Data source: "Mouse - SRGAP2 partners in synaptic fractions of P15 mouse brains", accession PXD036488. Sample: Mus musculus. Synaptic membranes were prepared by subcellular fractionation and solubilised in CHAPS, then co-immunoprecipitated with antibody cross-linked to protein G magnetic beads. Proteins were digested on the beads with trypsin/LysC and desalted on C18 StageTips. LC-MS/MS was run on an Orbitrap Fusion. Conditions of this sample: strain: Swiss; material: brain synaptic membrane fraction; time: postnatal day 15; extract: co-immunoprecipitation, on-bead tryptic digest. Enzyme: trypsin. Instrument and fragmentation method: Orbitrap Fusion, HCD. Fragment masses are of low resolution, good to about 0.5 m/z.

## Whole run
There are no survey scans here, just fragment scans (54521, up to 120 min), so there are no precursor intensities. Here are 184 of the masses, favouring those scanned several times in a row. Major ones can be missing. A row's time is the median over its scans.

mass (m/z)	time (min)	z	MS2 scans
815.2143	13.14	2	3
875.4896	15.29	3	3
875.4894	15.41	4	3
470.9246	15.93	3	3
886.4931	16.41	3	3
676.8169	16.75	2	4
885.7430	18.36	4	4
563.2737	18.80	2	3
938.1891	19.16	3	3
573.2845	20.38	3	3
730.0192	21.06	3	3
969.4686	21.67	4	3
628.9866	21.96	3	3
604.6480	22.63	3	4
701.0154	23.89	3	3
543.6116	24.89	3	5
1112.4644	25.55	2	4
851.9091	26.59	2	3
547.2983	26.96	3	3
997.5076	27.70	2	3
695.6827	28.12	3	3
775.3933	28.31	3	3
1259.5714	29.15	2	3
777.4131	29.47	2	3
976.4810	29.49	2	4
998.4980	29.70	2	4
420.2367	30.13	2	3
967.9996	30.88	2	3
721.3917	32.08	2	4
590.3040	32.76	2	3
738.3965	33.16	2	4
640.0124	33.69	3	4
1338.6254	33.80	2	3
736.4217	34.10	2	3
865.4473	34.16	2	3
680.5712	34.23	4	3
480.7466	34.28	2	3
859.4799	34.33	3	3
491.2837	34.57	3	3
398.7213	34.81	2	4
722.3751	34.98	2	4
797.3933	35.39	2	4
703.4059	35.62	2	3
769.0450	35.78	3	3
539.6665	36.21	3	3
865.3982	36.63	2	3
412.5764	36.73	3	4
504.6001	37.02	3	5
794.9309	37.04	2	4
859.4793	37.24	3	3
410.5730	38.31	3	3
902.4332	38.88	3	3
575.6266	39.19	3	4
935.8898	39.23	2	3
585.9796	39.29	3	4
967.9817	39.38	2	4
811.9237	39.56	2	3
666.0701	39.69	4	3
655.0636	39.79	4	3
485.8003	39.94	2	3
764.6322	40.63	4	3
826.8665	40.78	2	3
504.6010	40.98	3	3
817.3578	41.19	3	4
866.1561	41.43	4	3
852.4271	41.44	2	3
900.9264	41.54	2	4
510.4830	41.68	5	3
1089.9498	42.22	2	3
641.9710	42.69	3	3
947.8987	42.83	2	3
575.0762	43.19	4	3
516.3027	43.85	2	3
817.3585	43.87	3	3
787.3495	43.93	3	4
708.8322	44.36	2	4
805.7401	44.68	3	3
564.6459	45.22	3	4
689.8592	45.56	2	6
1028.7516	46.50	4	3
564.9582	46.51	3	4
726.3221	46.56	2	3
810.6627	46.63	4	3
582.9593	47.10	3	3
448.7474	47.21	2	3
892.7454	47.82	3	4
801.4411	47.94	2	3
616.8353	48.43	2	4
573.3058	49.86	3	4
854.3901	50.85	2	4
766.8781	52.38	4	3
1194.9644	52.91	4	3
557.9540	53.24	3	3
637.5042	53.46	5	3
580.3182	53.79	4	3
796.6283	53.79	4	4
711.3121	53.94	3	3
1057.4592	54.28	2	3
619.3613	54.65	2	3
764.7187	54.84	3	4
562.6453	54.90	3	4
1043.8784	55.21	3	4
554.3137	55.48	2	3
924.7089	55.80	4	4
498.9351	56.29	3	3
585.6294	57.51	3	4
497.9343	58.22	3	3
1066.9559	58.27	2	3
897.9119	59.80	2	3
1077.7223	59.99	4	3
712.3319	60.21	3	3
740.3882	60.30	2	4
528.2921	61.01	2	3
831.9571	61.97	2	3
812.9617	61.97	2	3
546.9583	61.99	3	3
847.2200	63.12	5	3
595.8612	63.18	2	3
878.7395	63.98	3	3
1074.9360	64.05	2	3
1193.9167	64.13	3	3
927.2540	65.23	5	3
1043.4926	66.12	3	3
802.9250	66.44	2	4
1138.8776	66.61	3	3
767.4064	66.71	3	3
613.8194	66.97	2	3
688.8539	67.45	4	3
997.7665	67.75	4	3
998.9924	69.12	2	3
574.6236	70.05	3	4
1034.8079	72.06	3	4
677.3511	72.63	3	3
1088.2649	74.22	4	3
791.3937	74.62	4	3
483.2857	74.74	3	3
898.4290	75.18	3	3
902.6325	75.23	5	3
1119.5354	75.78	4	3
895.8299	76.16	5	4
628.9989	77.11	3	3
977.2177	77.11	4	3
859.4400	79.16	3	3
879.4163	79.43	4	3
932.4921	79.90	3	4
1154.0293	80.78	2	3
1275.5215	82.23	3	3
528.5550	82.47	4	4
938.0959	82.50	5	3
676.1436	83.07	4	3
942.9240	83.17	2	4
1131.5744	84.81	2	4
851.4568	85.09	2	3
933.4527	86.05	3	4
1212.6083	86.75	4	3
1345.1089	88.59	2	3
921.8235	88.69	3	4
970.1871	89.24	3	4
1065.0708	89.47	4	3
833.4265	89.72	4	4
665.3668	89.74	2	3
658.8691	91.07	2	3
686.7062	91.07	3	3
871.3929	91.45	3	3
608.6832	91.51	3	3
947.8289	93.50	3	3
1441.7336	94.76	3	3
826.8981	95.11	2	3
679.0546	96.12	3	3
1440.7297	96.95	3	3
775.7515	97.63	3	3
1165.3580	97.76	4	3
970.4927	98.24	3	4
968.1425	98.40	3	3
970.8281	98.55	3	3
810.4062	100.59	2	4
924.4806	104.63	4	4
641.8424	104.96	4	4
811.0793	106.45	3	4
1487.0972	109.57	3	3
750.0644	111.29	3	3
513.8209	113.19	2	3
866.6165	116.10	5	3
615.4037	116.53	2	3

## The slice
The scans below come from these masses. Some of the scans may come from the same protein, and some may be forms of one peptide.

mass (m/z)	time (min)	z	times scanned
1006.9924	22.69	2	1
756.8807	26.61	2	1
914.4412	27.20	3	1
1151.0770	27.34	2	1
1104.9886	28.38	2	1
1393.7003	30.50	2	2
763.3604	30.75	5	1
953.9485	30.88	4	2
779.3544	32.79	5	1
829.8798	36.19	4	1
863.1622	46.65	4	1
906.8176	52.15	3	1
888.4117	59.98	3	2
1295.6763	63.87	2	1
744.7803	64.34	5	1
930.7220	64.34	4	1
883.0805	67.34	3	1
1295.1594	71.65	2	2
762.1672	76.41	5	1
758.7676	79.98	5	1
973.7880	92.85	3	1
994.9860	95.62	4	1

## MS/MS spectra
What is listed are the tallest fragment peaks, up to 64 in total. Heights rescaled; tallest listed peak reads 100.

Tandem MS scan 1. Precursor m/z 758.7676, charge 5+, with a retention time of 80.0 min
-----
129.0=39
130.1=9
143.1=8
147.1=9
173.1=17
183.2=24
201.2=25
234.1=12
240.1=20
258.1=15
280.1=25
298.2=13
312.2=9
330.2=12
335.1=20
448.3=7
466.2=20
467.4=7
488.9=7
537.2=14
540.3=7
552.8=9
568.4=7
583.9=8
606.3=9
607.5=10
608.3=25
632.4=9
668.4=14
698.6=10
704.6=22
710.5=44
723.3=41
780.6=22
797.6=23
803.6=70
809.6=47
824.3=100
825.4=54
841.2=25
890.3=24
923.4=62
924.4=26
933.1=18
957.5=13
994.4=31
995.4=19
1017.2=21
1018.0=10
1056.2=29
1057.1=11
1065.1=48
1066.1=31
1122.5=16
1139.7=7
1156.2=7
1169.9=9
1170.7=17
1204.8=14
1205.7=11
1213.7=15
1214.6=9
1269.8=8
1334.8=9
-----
Peak identities: {"y1": 147.1, "y2": 234.1, "y3": 335.1, "y4": 466.2, "y5": 537.2, "y6": 608.3, "y7": 723.3, "y8": 824.3, "y9": 923.4, "y10": 994.4, "y11": 1122.5, "b5(2+)": 280.1, "b10(2+)": 583.9, "b18(2+)": 1065.1, "b18(3+)": 710.5, "b20(2+)": 1169.9, "b20(3+)": 780.6, "b21(2+)": 1213.7, "b21(3+)": 809.6, "b23(2+)": 1334.8, "b24(3+)": 933.1, "y1-H2O": 129.0, "y4-H2O": 448.3, "y10-H2O(2+)": 488.9, "b5-H2O": 540.3, "b21-H2O(2+)": 1204.8, "b15(2+) or b23(3+)": 890.3, "y4 M+1": 467.4, "y8 M+1": 825.4, "y10 M+1": 995.4}
Putative IDs:
1. EDQKGQEHTIDELKQDSFPISLEQAVTDAAMTSK (0.98)

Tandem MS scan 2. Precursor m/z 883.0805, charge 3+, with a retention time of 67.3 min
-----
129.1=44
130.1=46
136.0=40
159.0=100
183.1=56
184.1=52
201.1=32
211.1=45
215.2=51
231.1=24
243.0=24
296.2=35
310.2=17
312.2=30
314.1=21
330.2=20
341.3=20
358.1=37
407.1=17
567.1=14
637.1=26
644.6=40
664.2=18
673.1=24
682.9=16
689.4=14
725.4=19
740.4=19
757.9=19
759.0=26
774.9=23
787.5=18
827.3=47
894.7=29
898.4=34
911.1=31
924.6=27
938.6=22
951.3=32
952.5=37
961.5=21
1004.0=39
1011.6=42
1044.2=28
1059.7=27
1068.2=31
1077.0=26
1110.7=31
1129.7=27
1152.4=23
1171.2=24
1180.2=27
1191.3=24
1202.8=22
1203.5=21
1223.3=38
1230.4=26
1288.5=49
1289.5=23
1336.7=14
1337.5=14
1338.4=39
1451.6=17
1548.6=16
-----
Peak identities: {"y3(2+)": 183.1, "y6": 637.1, "y11": 1288.5, "y13": 1548.6, "y13(2+)": 774.9, "y16(2+)": 924.6, "y20(2+)": 1110.7, "y23(2+)": 1203.5, "b2": 243.0, "y1-H2O": 129.1, "a2": 215.2, "Y immonium": 136.0, "y11 M+1": 1289.5}
Putative IDs:
1. LEGAGSATIAEVEMPFYEDKSGMSK (0.90)

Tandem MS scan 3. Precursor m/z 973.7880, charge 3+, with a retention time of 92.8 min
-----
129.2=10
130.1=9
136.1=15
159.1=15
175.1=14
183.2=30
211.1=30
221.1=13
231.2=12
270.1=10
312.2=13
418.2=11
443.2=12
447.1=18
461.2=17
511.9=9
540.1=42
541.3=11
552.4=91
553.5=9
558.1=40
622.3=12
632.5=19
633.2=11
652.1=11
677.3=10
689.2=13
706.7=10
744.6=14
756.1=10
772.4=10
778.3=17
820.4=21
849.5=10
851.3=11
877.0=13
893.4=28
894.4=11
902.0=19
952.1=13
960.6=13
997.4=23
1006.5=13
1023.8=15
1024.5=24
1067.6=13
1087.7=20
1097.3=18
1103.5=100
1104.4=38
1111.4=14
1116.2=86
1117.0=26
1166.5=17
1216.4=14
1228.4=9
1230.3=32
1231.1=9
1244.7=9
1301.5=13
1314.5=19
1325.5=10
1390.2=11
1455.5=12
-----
Peak identities: {"y1": 175.1, "y3": 418.2, "y5": 677.3, "y6": 778.3, "y7": 893.4, "y7(2+)": 447.1, "y8": 1006.5, "y9": 1103.5, "y9(2+)": 552.4, "y16(2+)": 902.0, "y19(2+)": 1067.6, "y20(2+)": 1116.2, "y20(3+)": 744.6, "y22(2+)": 1230.3, "y22(3+)": 820.4, "y23(3+)": 849.5, "b4": 461.2, "b5": 558.1, "b6": 689.2, "b14": 1455.5, "b4-H2O": 443.2, "b5-H2O": 540.1, "b4(2+) or a2": 231.2, "b5-H2O M+1": 541.3, "y7 M+1": 894.4, "y9 M+1": 1104.4}
Putative IDs:
1. (pyro)-QFDSPMPSPFHGGSFTLPLDTMKNER (0.99)

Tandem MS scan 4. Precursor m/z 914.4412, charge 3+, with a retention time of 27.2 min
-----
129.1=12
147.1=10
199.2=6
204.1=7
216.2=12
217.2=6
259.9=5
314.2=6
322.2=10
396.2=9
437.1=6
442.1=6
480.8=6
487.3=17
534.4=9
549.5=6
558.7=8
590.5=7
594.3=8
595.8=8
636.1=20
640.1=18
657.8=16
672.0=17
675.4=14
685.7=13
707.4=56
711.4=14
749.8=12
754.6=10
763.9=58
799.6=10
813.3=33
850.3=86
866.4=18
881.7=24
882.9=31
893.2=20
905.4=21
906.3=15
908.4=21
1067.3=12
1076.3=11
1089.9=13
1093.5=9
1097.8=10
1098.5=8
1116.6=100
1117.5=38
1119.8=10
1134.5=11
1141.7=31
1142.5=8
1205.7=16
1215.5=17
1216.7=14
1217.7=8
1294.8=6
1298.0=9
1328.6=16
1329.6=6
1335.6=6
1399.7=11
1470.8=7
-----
Peak identities: {"y1": 147.1, "y4": 487.3, "y10": 1116.6, "y11": 1215.5, "y12": 1328.6, "y13": 1399.7, "y14": 1470.8, "y21(2+)": 1141.7, "y22(2+)": 1205.7, "b10": 1134.5, "b11(2+)": 636.1, "b12(2+)": 672.0, "b13(2+)": 707.4, "b14(2+)": 763.9, "b15(2+)": 813.3, "y1-H2O": 129.1, "y10-H2O": 1098.5, "b3-H2O": 314.2, "b4-H2O": 442.1, "y10(2+) or b10-H2O(2+)": 558.7, "y24(2+) or b24(2+)": 1298.0, "p-H2O(3+)": 908.4, "y10 M+1": 1117.5, "y11 M+1": 1216.7, "y12 M+1": 1329.6}
Putative IDs:
1. M(ox)PSKPGEDFEHAALVPDTSKTPQDK (0.90)

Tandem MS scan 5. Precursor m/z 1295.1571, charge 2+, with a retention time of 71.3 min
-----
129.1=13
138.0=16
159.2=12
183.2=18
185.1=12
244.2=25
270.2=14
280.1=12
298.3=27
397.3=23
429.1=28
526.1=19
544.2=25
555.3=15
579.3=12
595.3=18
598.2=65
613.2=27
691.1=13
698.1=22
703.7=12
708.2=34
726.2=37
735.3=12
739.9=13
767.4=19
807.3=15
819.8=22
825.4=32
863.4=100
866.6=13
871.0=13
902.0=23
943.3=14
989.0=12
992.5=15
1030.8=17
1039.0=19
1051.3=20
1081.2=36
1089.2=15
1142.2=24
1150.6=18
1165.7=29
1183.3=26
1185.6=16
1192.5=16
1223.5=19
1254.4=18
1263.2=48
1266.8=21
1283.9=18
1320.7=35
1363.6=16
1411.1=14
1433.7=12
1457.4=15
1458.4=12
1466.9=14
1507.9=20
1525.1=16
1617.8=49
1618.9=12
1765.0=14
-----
Peak identities: {"y2": 244.2, "y5": 598.2, "y8": 863.4, "y9": 992.5, "y11": 1150.6, "y13": 1320.7, "y14": 1433.7, "y16": 1617.8, "y17": 1765.0, "y19(2+)": 989.0, "y21(2+)": 1081.2, "b4": 429.1, "b5": 526.1, "b6": 613.2, "b7": 726.2, "b8": 825.4, "y1-H2O": 129.1, "b6-H2O": 595.3, "b7-H2O": 708.2, "b8-H2O": 807.3, "b10-H2O": 1051.3, "y16 M+1": 1618.9}
Putative IDs:
1. (pyro)-QSTEPSIVM(ox)PSIGLSAEPPAPKEPK (0.99)

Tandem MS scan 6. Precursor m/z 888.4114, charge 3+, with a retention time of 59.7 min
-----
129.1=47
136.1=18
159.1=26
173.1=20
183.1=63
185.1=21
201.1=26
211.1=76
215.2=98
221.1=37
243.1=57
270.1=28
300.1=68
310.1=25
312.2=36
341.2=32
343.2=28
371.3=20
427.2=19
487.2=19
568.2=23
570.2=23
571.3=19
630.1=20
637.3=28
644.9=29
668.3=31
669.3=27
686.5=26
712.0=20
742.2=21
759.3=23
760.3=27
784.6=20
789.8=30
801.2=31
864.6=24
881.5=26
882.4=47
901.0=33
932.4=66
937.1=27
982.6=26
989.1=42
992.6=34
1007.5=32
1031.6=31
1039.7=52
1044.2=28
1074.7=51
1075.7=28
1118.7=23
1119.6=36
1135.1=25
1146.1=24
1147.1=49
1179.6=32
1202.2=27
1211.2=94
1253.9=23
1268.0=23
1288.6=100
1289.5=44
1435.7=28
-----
Against scan 2, this peptide measures about 15.99 Da heavier. Recurring here: that scan's b2, y3(2+), y6 and y11. Shifted by that mass, divided by the ion's charge: scan 2's y16(2+) to 932.4, y20(2+) to 1118.7, y23(2+) to 1211.2.
Peak identities: {"y3(2+)": 183.1, "y6": 637.3, "y8": 881.5, "y11": 1288.6, "y11(2+)": 644.9, "y12": 1435.7, "y16(2+)": 932.4, "y17(2+)": 989.1, "y18(2+)": 1039.7, "y19(2+)": 1074.7, "y20(2+)": 1118.7, "y21(2+)": 1147.1, "y23(2+)": 1211.2, "b2": 243.1, "b3": 300.1, "b4": 371.3, "y1-H2O": 129.1, "y23-H2O(2+)": 1202.2, "b7-H2O": 568.2, "b11-H2O": 982.6, "a2": 215.2, "a4": 343.2, "a6": 487.2, "p-H2O(3+)": 882.4, "Y immonium": 136.1, "y11 M+1": 1289.5}
Putative IDs:
1. LEGAGSATIAEVEM(ox)PFYEDKSGMSK (0.99)

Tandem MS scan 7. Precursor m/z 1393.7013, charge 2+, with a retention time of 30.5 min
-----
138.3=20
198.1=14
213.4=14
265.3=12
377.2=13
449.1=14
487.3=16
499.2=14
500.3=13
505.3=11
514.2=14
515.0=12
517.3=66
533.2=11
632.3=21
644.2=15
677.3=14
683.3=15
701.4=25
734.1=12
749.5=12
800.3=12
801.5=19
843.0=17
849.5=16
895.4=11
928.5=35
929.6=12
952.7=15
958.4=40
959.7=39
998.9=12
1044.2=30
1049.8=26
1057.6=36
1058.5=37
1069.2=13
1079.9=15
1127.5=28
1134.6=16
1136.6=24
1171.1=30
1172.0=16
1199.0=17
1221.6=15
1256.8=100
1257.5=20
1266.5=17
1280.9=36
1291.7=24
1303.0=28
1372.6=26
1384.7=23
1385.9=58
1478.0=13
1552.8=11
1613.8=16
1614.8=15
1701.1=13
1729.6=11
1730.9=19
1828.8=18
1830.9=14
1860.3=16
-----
Peak identities: {"y5": 632.3, "y8": 958.4, "y15": 1729.6, "y21(2+)": 1171.1, "b5": 517.3, "b7": 701.4, "b8": 800.3, "b9": 928.5, "b10": 1057.6, "b17": 1828.8, "y4-NH3": 487.3, "b5-H2O": 499.2, "b7-H2O": 683.3, "b11-H2O": 1136.6, "p-H2O(2+)": 1384.7, "b9 M+1": 929.6}
Putative IDs:
1. KETSAPSVQEPTLTETEPQTKLDEK (0.90)

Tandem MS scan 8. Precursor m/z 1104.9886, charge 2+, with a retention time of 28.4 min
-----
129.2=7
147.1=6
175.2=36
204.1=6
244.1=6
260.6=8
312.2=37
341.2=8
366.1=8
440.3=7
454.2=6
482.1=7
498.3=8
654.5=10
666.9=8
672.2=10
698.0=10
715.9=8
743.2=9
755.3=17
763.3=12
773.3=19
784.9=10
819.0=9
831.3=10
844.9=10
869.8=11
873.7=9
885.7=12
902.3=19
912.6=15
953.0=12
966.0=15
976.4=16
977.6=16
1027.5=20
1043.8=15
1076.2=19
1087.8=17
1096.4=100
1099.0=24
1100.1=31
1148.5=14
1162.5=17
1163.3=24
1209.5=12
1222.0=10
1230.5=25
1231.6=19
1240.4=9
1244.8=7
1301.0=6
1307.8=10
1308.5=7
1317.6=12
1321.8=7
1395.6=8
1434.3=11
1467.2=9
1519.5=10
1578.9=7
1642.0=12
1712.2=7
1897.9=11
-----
Peak identities: {"y1": 175.2, "y2": 312.2, "y4": 498.3, "y7": 773.3, "b11": 1307.8, "b11(2+)": 654.5, "b17": 1897.9, "y7-H2O": 755.3, "y8 or b8-H2O": 902.3, "p-H2O(2+)": 1096.4}
Putative IDs:
1. NANGFPYREEEEGAFGEHR (0.90)

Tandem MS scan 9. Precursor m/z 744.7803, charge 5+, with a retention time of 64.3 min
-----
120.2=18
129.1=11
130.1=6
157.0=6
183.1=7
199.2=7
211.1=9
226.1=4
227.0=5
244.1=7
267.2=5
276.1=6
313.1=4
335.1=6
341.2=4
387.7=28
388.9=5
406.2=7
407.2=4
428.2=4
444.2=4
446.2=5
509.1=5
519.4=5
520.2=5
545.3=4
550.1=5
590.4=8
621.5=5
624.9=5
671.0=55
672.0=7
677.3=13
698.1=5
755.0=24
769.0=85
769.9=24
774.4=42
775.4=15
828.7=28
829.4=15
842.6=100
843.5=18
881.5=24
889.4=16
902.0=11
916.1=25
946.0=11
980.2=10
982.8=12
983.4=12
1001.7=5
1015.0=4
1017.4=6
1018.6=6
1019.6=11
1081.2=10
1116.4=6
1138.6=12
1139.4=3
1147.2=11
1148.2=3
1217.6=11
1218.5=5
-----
Peak identities: {"y3": 335.1, "y4": 406.2, "y5": 519.4, "y6": 590.4, "y7": 677.3, "y8": 774.4, "y8(2+)": 387.7, "y9": 889.4, "y10": 1017.4, "y12": 1217.6, "y17(2+)": 881.5, "y18(2+)": 946.0, "b2": 244.1, "b12(2+)": 671.0, "b14(2+)": 769.0, "b15(2+)": 842.6, "b16(2+)": 916.1, "b17(2+)": 980.2, "b19(2+)": 1081.2, "b20(2+)": 1138.6, "b24(3+)": 902.0, "b26(3+)": 982.8, "y1-H2O": 129.1, "b2-H2O": 226.1, "b2-NH3": 227.0, "F immonium": 120.2, "y8 M+1": 775.4, "y12 M+1": 1218.5}
Putative IDs:
1. NERVSEGPRPFAPVFFQSDDKVSLQDPSALATSK (0.99)

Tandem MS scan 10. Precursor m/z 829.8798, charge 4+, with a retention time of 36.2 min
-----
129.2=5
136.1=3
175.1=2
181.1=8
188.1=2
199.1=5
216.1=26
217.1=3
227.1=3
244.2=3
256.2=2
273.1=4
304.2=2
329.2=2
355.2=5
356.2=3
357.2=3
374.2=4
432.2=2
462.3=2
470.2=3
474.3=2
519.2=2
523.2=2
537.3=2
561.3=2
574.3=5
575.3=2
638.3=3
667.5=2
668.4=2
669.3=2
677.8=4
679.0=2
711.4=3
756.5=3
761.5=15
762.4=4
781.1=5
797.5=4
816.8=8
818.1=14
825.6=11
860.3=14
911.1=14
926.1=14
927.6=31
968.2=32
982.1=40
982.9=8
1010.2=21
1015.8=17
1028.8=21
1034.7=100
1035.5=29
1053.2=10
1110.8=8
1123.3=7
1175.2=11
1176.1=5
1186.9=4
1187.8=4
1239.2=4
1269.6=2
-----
Peak identities: {"y1": 175.1, "y5": 561.3, "y10(2+)": 574.3, "y12(2+)": 667.5, "y15(2+)": 818.1, "y17(2+)": 911.1, "y18(2+)": 968.2, "y20(2+)": 1053.2, "y21(2+)": 1110.8, "y22(2+)": 1175.2, "y23(2+)": 1239.2, "y24(3+)": 860.3, "y26(3+)": 927.6, "y27(3+)": 982.1, "y29(3+)": 1034.7, "b2": 216.1, "b3": 273.1, "b4": 374.2, "b5": 537.3, "b12": 1269.6, "b2-NH3": 199.1, "b3-NH3": 256.2, "b5-H2O": 519.2, "a2": 188.1, "y7 or y14(2+)": 761.5, "y28(3+) or y19-H2O(2+)": 1015.8, "p-H2O(4+)": 825.6, "Y immonium": 136.1}
Putative IDs:
1. SQGTYSDTKEN(deam)GINGELTSADRETAEEVSAR (0.75)
2. SQGTYSDTKENGIN(deam)GELTSADRETAEEVSAR (0.10)
The fragments leave the site open.

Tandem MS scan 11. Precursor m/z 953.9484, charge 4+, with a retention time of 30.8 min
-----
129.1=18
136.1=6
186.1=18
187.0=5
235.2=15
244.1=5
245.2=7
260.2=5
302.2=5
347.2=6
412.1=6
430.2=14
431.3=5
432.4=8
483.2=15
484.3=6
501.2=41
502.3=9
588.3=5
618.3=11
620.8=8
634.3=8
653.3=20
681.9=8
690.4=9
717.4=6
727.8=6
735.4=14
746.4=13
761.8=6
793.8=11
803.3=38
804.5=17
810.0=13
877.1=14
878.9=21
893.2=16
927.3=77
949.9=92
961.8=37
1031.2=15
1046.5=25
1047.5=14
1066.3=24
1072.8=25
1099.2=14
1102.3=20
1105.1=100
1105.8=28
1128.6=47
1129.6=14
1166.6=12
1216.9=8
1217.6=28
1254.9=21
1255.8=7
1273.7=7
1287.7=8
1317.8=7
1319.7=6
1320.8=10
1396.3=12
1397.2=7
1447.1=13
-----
Peak identities: {"y4": 432.4, "y6": 618.3, "y8": 746.4, "y9": 803.3, "y11": 1046.5, "y13(2+)": 653.3, "y16(2+)": 810.0, "y18(2+)": 927.3, "y20(2+)": 1031.2, "y22(2+)": 1102.3, "y23(2+)": 1166.6, "y24(2+)": 1216.9, "y25(2+)": 1273.7, "y28(2+)": 1396.3, "y29(2+)": 1447.1, "y31(3+)": 1072.8, "y32(3+)": 1105.1, "y33(3+)": 1128.6, "b3": 302.2, "b4": 430.2, "b5": 501.2, "b7": 735.4, "b12(2+)": 634.3, "b17(2+)": 877.1, "b23(3+)": 793.8, "b24(2+)": 1254.9, "b27(3+)": 961.8, "y2-H2O": 244.1, "y13-H2O": 1287.7, "b4-H2O": 412.1, "b5-H2O": 483.2, "b7-H2O": 717.4, "y26(3+) or y17(2+)": 878.9, "y21(2+) or b31(3+)": 1066.3, "b4 M+1": 431.3, "b5-H2O M+1": 484.3, "b5 M+1": 502.3, "y9 M+1": 804.5, "y11 M+1": 1047.5}
Putative IDs:
1. DEGKAPHWTSASLTEAAAHPHSPEMKDQGGAGEGLSR (0.99)

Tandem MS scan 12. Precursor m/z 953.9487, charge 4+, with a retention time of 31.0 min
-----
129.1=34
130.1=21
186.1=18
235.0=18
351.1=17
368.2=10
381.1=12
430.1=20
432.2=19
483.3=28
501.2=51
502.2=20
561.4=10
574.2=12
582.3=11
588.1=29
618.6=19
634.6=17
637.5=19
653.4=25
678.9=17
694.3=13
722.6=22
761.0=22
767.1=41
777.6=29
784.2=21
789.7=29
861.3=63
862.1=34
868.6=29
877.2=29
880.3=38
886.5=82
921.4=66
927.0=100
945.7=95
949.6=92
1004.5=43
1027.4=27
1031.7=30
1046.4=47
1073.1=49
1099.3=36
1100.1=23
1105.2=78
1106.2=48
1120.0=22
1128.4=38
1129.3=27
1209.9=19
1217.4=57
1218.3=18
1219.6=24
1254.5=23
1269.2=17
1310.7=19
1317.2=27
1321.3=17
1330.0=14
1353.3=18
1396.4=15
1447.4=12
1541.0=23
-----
Same precursor as scan 11 and at about the same time. Shared peaks include that scan's b24(2+), y4, y11, y13(2+), y18(2+), y24(2+), y28(2+) and y32(3+).
Peak identities: {"y4": 432.2, "y5": 561.4, "y11": 1046.4, "y13(2+)": 653.4, "y18(2+)": 927.0, "y24(2+)": 1217.4, "y26(2+)": 1317.2, "y28(2+)": 1396.4, "y32(3+)": 1105.2, "b4": 430.1, "b5": 501.2, "b7(2+)": 368.2, "b8": 921.4, "b12(2+)": 634.6, "b17(2+)": 877.2, "b24(2+)": 1254.5, "b25(3+)": 880.3, "b5-H2O": 483.3, "y18(3+) or y6": 618.6, "b28(3+) or b9-H2O": 1004.5, "p-H2O(4+)": 949.6, "b5 M+1": 502.2}
Putative IDs:
1. DEGKAPHWTSASLTEAAAHPHSPEMKDQGGAGEGLSR (0.99)

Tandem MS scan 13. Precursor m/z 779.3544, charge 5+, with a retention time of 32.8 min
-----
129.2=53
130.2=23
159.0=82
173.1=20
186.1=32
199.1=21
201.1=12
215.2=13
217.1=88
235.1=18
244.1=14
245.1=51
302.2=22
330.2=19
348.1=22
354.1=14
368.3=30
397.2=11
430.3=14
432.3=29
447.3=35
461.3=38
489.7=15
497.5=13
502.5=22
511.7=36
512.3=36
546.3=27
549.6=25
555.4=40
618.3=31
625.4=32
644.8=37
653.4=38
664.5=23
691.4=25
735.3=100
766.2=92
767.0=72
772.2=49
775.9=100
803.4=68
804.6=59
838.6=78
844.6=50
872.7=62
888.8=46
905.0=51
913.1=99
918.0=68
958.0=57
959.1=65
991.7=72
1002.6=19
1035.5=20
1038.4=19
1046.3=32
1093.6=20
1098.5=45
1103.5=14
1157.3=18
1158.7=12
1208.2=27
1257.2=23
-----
Relative to scan 12, the neutral mass is about 79.97 Da heavier. Recurring here: scan 12's b4, b7(2+), y4, y11 and y13(2+). Shifted by that mass, divided by the ion's charge: scan 12's y24(2+) to 1257.2.
Peak identities: {"y4": 432.3, "y6": 618.3, "y9": 803.4, "y11": 1046.3, "y13(2+)": 653.4, "y19(2+)": 1035.5, "y24(2+)": 1257.2, "y24(3+)": 838.6, "y29(3+)": 991.7, "b2": 245.1, "b3": 302.2, "b4": 430.3, "b7": 735.3, "b7(2+)": 368.3, "b8(2+)": 461.3, "b9(2+)": 511.7, "b10(2+)": 555.4, "b21(2+)": 1098.5, "y2-H2O": 244.1, "y24-H3PO4(2+)": 1208.2, "a2": 217.1, "p-H2O(5+)": 775.9, "W immonium": 159.0}
Putative IDs:
1. DEGKAPHWTSASLTEAAAHPHS(ph)PEMKDQGGAGEGLSR (0.65)
2. DEGKAPHWTS(ph)ASLTEAAAHPHSPEMKDQGGAGEGLSR (0.05)
3. DEGKAPHWTSAS(ph)LTEAAAHPHSPEMKDQGGAGEGLSR (0.05)
The fragments leave the site open.

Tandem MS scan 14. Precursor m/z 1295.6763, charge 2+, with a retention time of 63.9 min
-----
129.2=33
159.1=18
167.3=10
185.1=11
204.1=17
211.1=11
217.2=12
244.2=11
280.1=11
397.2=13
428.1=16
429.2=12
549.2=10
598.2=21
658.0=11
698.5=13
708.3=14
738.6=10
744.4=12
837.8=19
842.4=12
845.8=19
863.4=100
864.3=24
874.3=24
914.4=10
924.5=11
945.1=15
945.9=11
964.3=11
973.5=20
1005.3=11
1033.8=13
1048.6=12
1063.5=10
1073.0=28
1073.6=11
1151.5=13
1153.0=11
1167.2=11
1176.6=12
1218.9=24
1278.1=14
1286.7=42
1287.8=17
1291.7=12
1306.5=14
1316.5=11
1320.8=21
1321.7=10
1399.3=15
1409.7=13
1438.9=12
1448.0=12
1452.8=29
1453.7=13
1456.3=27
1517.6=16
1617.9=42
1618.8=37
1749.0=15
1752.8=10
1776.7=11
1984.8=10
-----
Against scan 5, this peptide measures about 1.04 Da heavier. Recurring here: that scan's y2, y5, y8, y13 and y16.
Peak identities: {"y2": 244.2, "y5": 598.2, "y8": 863.4, "y10": 1063.5, "y13": 1320.8, "y16": 1617.9, "y17": 1749.0, "y18(2+)": 924.5, "y21(2+)": 1073.0, "b8": 842.4, "b9": 973.5, "y1-H2O": 129.2, "p-H2O(2+)": 1286.7, "y8 M+1": 864.3, "y13 M+1": 1321.7, "y16 M+1": 1618.8}
Putative IDs:
1. QSTEPSIVMPSIGLSAEPPAPKEPK (0.90)

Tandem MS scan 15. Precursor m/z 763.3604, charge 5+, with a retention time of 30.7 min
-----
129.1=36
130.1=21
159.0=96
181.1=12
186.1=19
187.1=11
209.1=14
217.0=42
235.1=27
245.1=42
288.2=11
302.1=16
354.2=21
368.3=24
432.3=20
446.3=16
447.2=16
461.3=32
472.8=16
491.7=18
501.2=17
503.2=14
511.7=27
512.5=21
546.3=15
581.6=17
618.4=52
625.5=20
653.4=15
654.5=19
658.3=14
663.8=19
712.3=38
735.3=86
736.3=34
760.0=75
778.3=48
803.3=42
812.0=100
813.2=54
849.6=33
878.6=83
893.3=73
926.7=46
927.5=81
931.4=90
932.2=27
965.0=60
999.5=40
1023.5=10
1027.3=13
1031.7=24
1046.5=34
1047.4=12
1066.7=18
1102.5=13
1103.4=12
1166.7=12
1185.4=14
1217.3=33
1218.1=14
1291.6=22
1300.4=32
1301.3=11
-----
The same neutral mass as scan 12, in a different charge state and at about the same time. The peaks in common include that scan's b5, b7(2+), y4, y11, y13(2+), y18(2+) and y24(2+).
Peak identities: {"y4": 432.3, "y6": 618.4, "y9": 803.3, "y10": 931.4, "y11": 1046.5, "y13(2+)": 653.4, "y18(2+)": 926.7, "y21(2+)": 1066.7, "y22(2+)": 1102.5, "y23(2+)": 1166.7, "y23(3+)": 778.3, "y24(2+)": 1217.3, "y24(3+)": 812.0, "y25(3+)": 849.6, "y29(3+)": 965.0, "b2": 245.1, "b3": 302.1, "b5": 501.2, "b7": 735.3, "b7(2+)": 368.3, "b8(2+)": 461.3, "b9(2+)": 511.7, "b19(3+)": 654.5, "a2": 217.0, "y26(3+) or y17(2+)": 878.6, "p-H2O(5+)": 760.0, "W immonium": 159.0, "b7 M+1": 736.3, "y10 M+1": 932.2, "y11 M+1": 1047.4}
Putative IDs:
1. DEGKAPHWTSASLTEAAAHPHSPEMKDQGGAGEGLSR (0.99)

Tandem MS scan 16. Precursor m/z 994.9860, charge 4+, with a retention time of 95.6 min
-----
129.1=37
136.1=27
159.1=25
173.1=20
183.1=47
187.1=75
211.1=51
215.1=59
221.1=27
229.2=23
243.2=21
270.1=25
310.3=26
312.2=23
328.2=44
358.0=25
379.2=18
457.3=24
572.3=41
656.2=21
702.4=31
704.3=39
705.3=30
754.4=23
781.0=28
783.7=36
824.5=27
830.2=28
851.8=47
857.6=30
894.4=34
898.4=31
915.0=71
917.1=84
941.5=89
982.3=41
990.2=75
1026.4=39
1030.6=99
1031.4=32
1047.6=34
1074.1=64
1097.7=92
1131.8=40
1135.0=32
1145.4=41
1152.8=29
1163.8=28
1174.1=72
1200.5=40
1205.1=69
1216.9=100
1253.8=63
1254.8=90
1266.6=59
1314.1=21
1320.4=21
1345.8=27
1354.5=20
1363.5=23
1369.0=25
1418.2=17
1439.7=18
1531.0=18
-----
Peak identities: {"y3": 379.2, "y6": 704.3, "y10": 1152.8, "y12": 1266.6, "y13(2+)": 702.4, "y15(2+)": 824.5, "y18(2+)": 982.3, "y19(2+)": 1030.6, "y20(2+)": 1074.1, "y21(2+)": 1131.8, "y22(2+)": 1205.1, "y29(3+)": 1097.7, "y32(3+)": 1216.9, "b2": 215.1, "b3": 328.2, "b4": 457.3, "b4(2+)": 229.2, "b5": 572.3, "b11(2+)": 656.2, "b14(2+)": 857.6, "b15(2+)": 915.0, "y1-H2O": 129.1, "a2": 187.1, "a7": 754.4, "p-H2O(4+)": 990.2, "W immonium": 159.1}
Putative IDs:
1. DVLEDIPRWEGKQFDSPMPSPFHGGSFTLPLDTMK via the M+2 peak (0.99)

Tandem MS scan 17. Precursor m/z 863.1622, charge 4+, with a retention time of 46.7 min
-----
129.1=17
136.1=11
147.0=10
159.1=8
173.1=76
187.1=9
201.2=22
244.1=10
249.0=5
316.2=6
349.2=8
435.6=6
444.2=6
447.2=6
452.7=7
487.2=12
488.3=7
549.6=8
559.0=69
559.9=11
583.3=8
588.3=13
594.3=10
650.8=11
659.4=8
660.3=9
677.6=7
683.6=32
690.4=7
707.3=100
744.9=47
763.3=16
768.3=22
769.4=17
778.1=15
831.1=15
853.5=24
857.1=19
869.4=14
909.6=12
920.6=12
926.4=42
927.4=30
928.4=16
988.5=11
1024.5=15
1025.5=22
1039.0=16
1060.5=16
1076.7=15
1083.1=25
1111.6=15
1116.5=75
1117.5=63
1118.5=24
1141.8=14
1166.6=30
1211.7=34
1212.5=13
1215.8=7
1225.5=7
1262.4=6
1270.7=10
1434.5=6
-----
Peak identities: {"y1": 147.0, "y4": 487.2, "y5": 588.3, "y8(2+)": 452.7, "y10": 1116.5, "y10(2+)": 559.0, "y11": 1215.8, "y16(2+)": 869.4, "y21(2+)": 1141.8, "b2": 187.1, "b4": 447.2, "b5": 594.3, "b7": 853.5, "b10(2+)": 583.3, "b11": 1262.4, "b12(2+)": 660.3, "b16(2+)": 920.6, "b18(2+)": 1024.5, "b18(3+)": 683.6, "b19(3+)": 707.3, "b20(3+)": 744.9, "y1-H2O": 129.1, "a2": 159.1, "y2-H2O or y4(2+)": 244.1, "y10 M+1": 1117.5}
Putative IDs:
1. GEMEFKMPSKPGEDFEHAALVPDTSKTPQDK via the M+3 peak (0.98)

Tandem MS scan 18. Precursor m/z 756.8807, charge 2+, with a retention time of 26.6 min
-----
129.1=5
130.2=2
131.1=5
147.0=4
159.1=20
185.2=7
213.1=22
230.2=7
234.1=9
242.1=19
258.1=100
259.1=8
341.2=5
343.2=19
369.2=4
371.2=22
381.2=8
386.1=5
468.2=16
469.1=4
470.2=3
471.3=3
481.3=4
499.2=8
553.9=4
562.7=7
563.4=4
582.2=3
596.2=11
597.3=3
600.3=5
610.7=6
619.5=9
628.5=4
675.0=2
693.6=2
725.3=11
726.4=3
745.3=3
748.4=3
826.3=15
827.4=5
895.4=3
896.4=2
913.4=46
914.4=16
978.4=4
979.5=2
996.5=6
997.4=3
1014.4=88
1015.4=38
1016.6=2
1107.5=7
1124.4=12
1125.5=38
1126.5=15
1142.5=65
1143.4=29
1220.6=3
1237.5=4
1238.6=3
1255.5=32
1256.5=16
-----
Peak identities: {"y1": 147.0, "y2": 234.1, "y3": 381.2, "y4": 468.2, "y5": 596.2, "y6": 725.3, "y7": 826.3, "y8": 913.4, "y9": 1014.4, "y10": 1142.5, "y11": 1255.5, "b2": 159.1, "b3": 258.1, "b4": 371.2, "b5": 499.2, "b6": 600.3, "y1-H2O": 129.1, "y8-H2O": 895.4, "y9-H2O": 996.5, "y10-H2O": 1124.4, "y10-NH3": 1125.5, "y10-H2O(2+)": 562.7, "y11-H2O": 1237.5, "y11-H2O(2+)": 619.5, "b5-H2O": 481.3, "b6-H2O": 582.2, "a2": 131.1, "a3": 230.2, "a4": 343.2, "a5": 471.3, "y4 M+1": 469.1, "y5 M+1": 597.3, "y6 M+1": 726.4, "y7 M+1": 827.4, "y8 M+1": 914.4, "y9 M+1": 1015.4, "y10-NH3 M+1": 1126.5, "y10 M+1": 1143.4, "y11 M+1": 1256.5}
Putative IDs:
1. TGVIQTSTEQSFSK (0.99)

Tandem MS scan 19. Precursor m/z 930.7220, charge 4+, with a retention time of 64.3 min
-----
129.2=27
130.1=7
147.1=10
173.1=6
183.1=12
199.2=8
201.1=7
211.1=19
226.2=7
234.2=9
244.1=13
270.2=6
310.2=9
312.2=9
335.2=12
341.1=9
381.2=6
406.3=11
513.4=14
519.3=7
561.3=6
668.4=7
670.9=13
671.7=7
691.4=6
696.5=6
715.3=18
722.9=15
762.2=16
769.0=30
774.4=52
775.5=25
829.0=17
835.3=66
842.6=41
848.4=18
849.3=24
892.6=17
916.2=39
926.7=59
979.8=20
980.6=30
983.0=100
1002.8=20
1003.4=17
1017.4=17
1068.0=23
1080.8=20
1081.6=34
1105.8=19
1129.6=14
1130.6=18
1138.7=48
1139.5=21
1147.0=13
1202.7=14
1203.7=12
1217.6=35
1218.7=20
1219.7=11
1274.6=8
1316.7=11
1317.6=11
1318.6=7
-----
The same neutral mass as scan 9, in a different charge state and at about the same time. Shared peaks include that scan's b20(2+), b26(3+), y3, y4, y5, y8, y10 and y12.
Peak identities: {"y1": 147.1, "y2": 234.2, "y3": 335.2, "y4": 406.3, "y5": 519.3, "y8": 774.4, "y10": 1017.4, "y11": 1130.6, "y12": 1217.6, "y13": 1316.7, "y28(3+)": 1002.8, "b2": 244.1, "b3(2+)": 201.1, "b6": 715.3, "b9(2+)": 513.4, "b12(2+)": 670.9, "b14(2+)": 769.0, "b15(2+)": 842.6, "b16(2+)": 916.2, "b19(2+)": 1080.8, "b20(2+)": 1138.7, "b22(3+)": 835.3, "b26(3+)": 983.0, "b29(3+)": 1068.0, "b30(3+)": 1105.8, "y1-H2O": 129.2, "b2-H2O": 226.2, "y14(2+) or y20-H2O(3+)": 722.9, "b20-H2O(2+) or b31(3+)": 1129.6, "b21(2+) or y33(3+)": 1202.7, "y8 M+1": 775.5, "y12 M+1": 1218.7, "y13 M+1": 1317.6}
Putative IDs:
1. NERVSEGPRPFAPVFFQSDDKVSLQDPSALATSK (0.99)

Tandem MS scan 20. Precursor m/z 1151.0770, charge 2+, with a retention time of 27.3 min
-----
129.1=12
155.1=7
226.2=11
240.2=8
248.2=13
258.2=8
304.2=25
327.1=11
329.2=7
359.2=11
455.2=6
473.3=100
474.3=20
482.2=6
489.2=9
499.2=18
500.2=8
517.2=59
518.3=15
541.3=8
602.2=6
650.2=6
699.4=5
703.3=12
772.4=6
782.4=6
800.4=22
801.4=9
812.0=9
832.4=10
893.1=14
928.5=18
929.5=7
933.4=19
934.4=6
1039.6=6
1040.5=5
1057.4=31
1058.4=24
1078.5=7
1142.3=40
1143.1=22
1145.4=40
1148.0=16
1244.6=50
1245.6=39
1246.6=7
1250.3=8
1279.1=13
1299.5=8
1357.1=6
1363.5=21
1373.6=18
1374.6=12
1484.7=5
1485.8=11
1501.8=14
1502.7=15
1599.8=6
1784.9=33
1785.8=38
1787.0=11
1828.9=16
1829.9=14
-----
Relative to scan 7, this peptide measures about 485.25 Da lighter. The peaks in common include scan 7's b5, b8, b9, b10 and b17. Shifted by that mass: that scan's y8 to 473.3 (y4 here), y15 to 1244.6 (y11 here).
Peak identities: {"y2": 248.2, "y4": 473.3, "y5": 602.2, "y6": 703.3, "y7": 832.4, "y8": 933.4, "y11": 1244.6, "y12": 1373.6, "y13": 1501.8, "y16": 1784.9, "y16(2+)": 893.1, "b2": 258.2, "b3": 359.2, "b5": 517.2, "b8": 800.4, "b9": 928.5, "b10": 1057.4, "b17": 1828.9, "y1-H2O": 129.1, "y4-H2O": 455.2, "y13-NH3": 1484.7, "b2-H2O": 240.2, "b5-H2O": 499.2, "b8-H2O": 782.4, "b10-H2O": 1039.6, "a5": 489.2, "a8": 772.4, "p-H2O(2+)": 1142.3, "y4 M+1": 474.3, "b5 M+1": 518.3, "b8 M+1": 801.4, "b9 M+1": 929.5, "y8 M+1": 934.4, "b10 M+1": 1058.4, "y11 M+1": 1245.6, "y12 M+1": 1374.6, "y13 M+1": 1502.7, "y16 M+1": 1785.8, "b17 M+1": 1829.9}
Putative IDs:
1. KETSAPSVQEPTLTETEPQTK (0.99)

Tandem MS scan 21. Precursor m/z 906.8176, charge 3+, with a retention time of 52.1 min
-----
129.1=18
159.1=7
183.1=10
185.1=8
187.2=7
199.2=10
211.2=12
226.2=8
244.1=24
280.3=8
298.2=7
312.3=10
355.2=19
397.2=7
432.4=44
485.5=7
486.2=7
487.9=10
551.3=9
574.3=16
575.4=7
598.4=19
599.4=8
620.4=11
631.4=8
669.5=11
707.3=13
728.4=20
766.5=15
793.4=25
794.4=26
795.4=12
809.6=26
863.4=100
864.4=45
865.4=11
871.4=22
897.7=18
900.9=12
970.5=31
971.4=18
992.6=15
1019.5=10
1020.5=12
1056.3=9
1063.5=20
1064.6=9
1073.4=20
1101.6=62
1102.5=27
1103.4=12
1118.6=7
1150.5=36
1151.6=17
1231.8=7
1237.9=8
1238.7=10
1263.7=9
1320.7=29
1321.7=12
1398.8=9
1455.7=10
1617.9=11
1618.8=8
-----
Relative to scan 14, this peptide measures about 128.09 Da heavier. The peaks in common include scan 14's y2, y5, y8, y10, y13, y16 and y21(2+). Moved by the same mass: scan 14's b8 to 970.5 (b9 here), b9 to 1101.6 (b10 here).
Peak identities: {"y2": 244.1, "y3(2+)": 187.2, "y5": 598.4, "y6": 669.5, "y7": 766.5, "y8": 863.4, "y8(2+)": 432.4, "y9": 992.6, "y10": 1063.5, "y11": 1150.5, "y12": 1263.7, "y13": 1320.7, "y16": 1617.9, "y16(2+)": 809.6, "y21(2+)": 1073.4, "y24(2+)": 1231.8, "b5": 574.3, "b8": 871.4, "b9": 970.5, "b9(2+)": 486.2, "b10": 1101.6, "b10(2+)": 551.3, "b13": 1398.8, "b14": 1455.7, "b14(2+)": 728.4, "y2-H2O": 226.2, "y3-H2O": 355.2, "y1-H2O or b2(2+)": 129.1, "p-H2O(3+)": 900.9, "b5 M+1": 575.4, "y5 M+1": 599.4, "y8 M+1": 864.4, "b9 M+1": 971.4, "y10 M+1": 1064.6, "b10 M+1": 1102.5, "y11 M+1": 1151.6, "y13 M+1": 1321.7, "y16 M+1": 1618.8}
Putative IDs:
1. KQSTEPSIVMPSIGLSAEPPAPKEPK (0.99)

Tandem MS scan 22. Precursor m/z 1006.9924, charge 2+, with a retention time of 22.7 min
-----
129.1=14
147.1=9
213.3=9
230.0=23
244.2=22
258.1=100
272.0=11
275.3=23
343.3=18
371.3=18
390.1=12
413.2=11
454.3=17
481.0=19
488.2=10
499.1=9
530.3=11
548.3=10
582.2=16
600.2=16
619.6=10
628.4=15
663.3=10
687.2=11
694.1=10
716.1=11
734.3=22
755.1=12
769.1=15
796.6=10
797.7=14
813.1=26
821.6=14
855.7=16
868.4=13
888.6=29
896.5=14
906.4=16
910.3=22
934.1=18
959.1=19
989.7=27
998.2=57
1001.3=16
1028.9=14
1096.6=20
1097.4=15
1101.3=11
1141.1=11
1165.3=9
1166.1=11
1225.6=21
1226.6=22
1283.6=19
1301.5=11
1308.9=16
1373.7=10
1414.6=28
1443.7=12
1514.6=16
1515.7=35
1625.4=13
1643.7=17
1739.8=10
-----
Compared with scan 18, this peptide measures about 500.22 Da heavier. Recurring here: that scan's b3, b4 and y1. Shifted by that mass: scan 18's y2 to 734.3 (y6 here), y5 to 1096.6 (y9 here), y6 to 1225.6 (y10 here), y9 to 1514.6 (y13 here).
Peak identities: {"y1": 147.1, "y2": 275.3, "y3": 390.1, "y6": 734.3, "y9": 1096.6, "y10": 1225.6, "y13": 1514.6, "b3": 258.1, "b4": 371.3, "b17(2+)": 934.1, "y1-H2O": 129.1, "a3": 230.0, "a4": 343.3, "p-H2O(2+)": 998.2, "y9 M+1": 1097.4}
Putative IDs:
1. TGVIQTSTEQSFSKEDQK (0.99)

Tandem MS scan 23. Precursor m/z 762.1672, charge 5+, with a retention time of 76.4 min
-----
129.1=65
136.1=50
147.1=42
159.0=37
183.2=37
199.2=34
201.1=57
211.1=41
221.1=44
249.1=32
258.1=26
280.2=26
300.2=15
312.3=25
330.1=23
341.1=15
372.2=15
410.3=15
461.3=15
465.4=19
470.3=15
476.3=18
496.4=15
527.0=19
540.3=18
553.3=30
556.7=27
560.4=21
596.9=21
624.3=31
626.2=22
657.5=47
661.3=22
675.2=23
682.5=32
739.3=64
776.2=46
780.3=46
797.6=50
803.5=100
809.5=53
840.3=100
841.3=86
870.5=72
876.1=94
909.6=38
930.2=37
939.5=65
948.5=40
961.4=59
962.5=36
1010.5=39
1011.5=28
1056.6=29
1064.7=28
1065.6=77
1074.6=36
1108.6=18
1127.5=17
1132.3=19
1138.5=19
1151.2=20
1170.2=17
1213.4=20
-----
Peak identities: {"y1": 147.1, "y5": 553.3, "y6": 624.3, "y7": 739.3, "y8": 840.3, "y9": 939.5, "y9(2+)": 470.3, "y10": 1010.5, "y11": 1138.5, "b17(3+)": 661.3, "b20(2+)": 1170.2, "b21(2+)": 1213.4, "b21(3+)": 809.5, "y1-H2O": 129.1, "b5-H2O": 540.3, "y10 M+1": 1011.5}
Putative IDs:
1. EDQKGQEHTIDELKQDSFPISLEQAVTDAAM(ox)TSK via the M+1 peak (0.85)

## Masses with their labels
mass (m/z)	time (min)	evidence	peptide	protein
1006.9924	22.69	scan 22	TGVIQTSTEQSFSKEDQK	Map2
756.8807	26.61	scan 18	TGVIQTSTEQSFSK	Map2
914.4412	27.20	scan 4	M(ox)PSKPGEDFEHAALVPDTSKTPQDK	Map2
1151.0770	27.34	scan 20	KETSAPSVQEPTLTETEPQTK	Map2
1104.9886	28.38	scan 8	NANGFPYREEEEGAFGEHR	Map2
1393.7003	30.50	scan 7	KETSAPSVQEPTLTETEPQTKLDEK	Map2
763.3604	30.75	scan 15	DEGKAPHWTSASLTEAAAHPHSPEMKDQGGAGEGLSR	Map2
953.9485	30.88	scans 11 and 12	DEGKAPHWTSASLTEAAAHPHSPEMKDQGGAGEGLSR	Map2
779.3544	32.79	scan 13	DEGKAPHWTSASLTEAAAHPHS(ph)PEMKDQGGAGEGLSR (uncertain)	Map2, if the peptide is right
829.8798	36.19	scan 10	SQGTYSDTKEN(deam)GINGELTSADRETAEEVSAR (site uncertain)	Map2
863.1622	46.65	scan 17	GEMEFKMPSKPGEDFEHAALVPDTSKTPQDK via the M+3 peak	Map2
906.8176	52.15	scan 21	KQSTEPSIVMPSIGLSAEPPAPKEPK	Map2
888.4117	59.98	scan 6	LEGAGSATIAEVEM(ox)PFYEDKSGMSK	Map2
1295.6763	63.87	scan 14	QSTEPSIVMPSIGLSAEPPAPKEPK	Map2
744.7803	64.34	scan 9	NERVSEGPRPFAPVFFQSDDKVSLQDPSALATSK	Map2
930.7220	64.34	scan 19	NERVSEGPRPFAPVFFQSDDKVSLQDPSALATSK	Map2
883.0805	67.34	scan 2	LEGAGSATIAEVEMPFYEDKSGMSK	Map2
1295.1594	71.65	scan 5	(pyro)-QSTEPSIVM(ox)PSIGLSAEPPAPKEPK	Map2
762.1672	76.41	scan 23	EDQKGQEHTIDELKQDSFPISLEQAVTDAAM(ox)TSK via the M+1 peak	Map2
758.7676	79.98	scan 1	EDQKGQEHTIDELKQDSFPISLEQAVTDAAMTSK	Map2
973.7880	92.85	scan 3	(pyro)-QFDSPMPSPFHGGSFTLPLDTMKNER	Map2
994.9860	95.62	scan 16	DVLEDIPRWEGKQFDSPMPSPFHGGSFTLPLDTMK via the M+2 peak	Map2

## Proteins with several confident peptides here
- Scans 1, 2, 3, 4, 5, 6, 7, 8, 9, 10, 11, 12, 14, 15, 16, 17, 18, 19, 20, 21, 22 and 23: 16 peptides of Microtubule-associated protein 2 (Map2, P20357). These scans cover residues 7-93, 178-208, 236-261, 294-362, 419-443, 466-513 and 545-569 of its 1828 residues. Scan 13 may belong here too.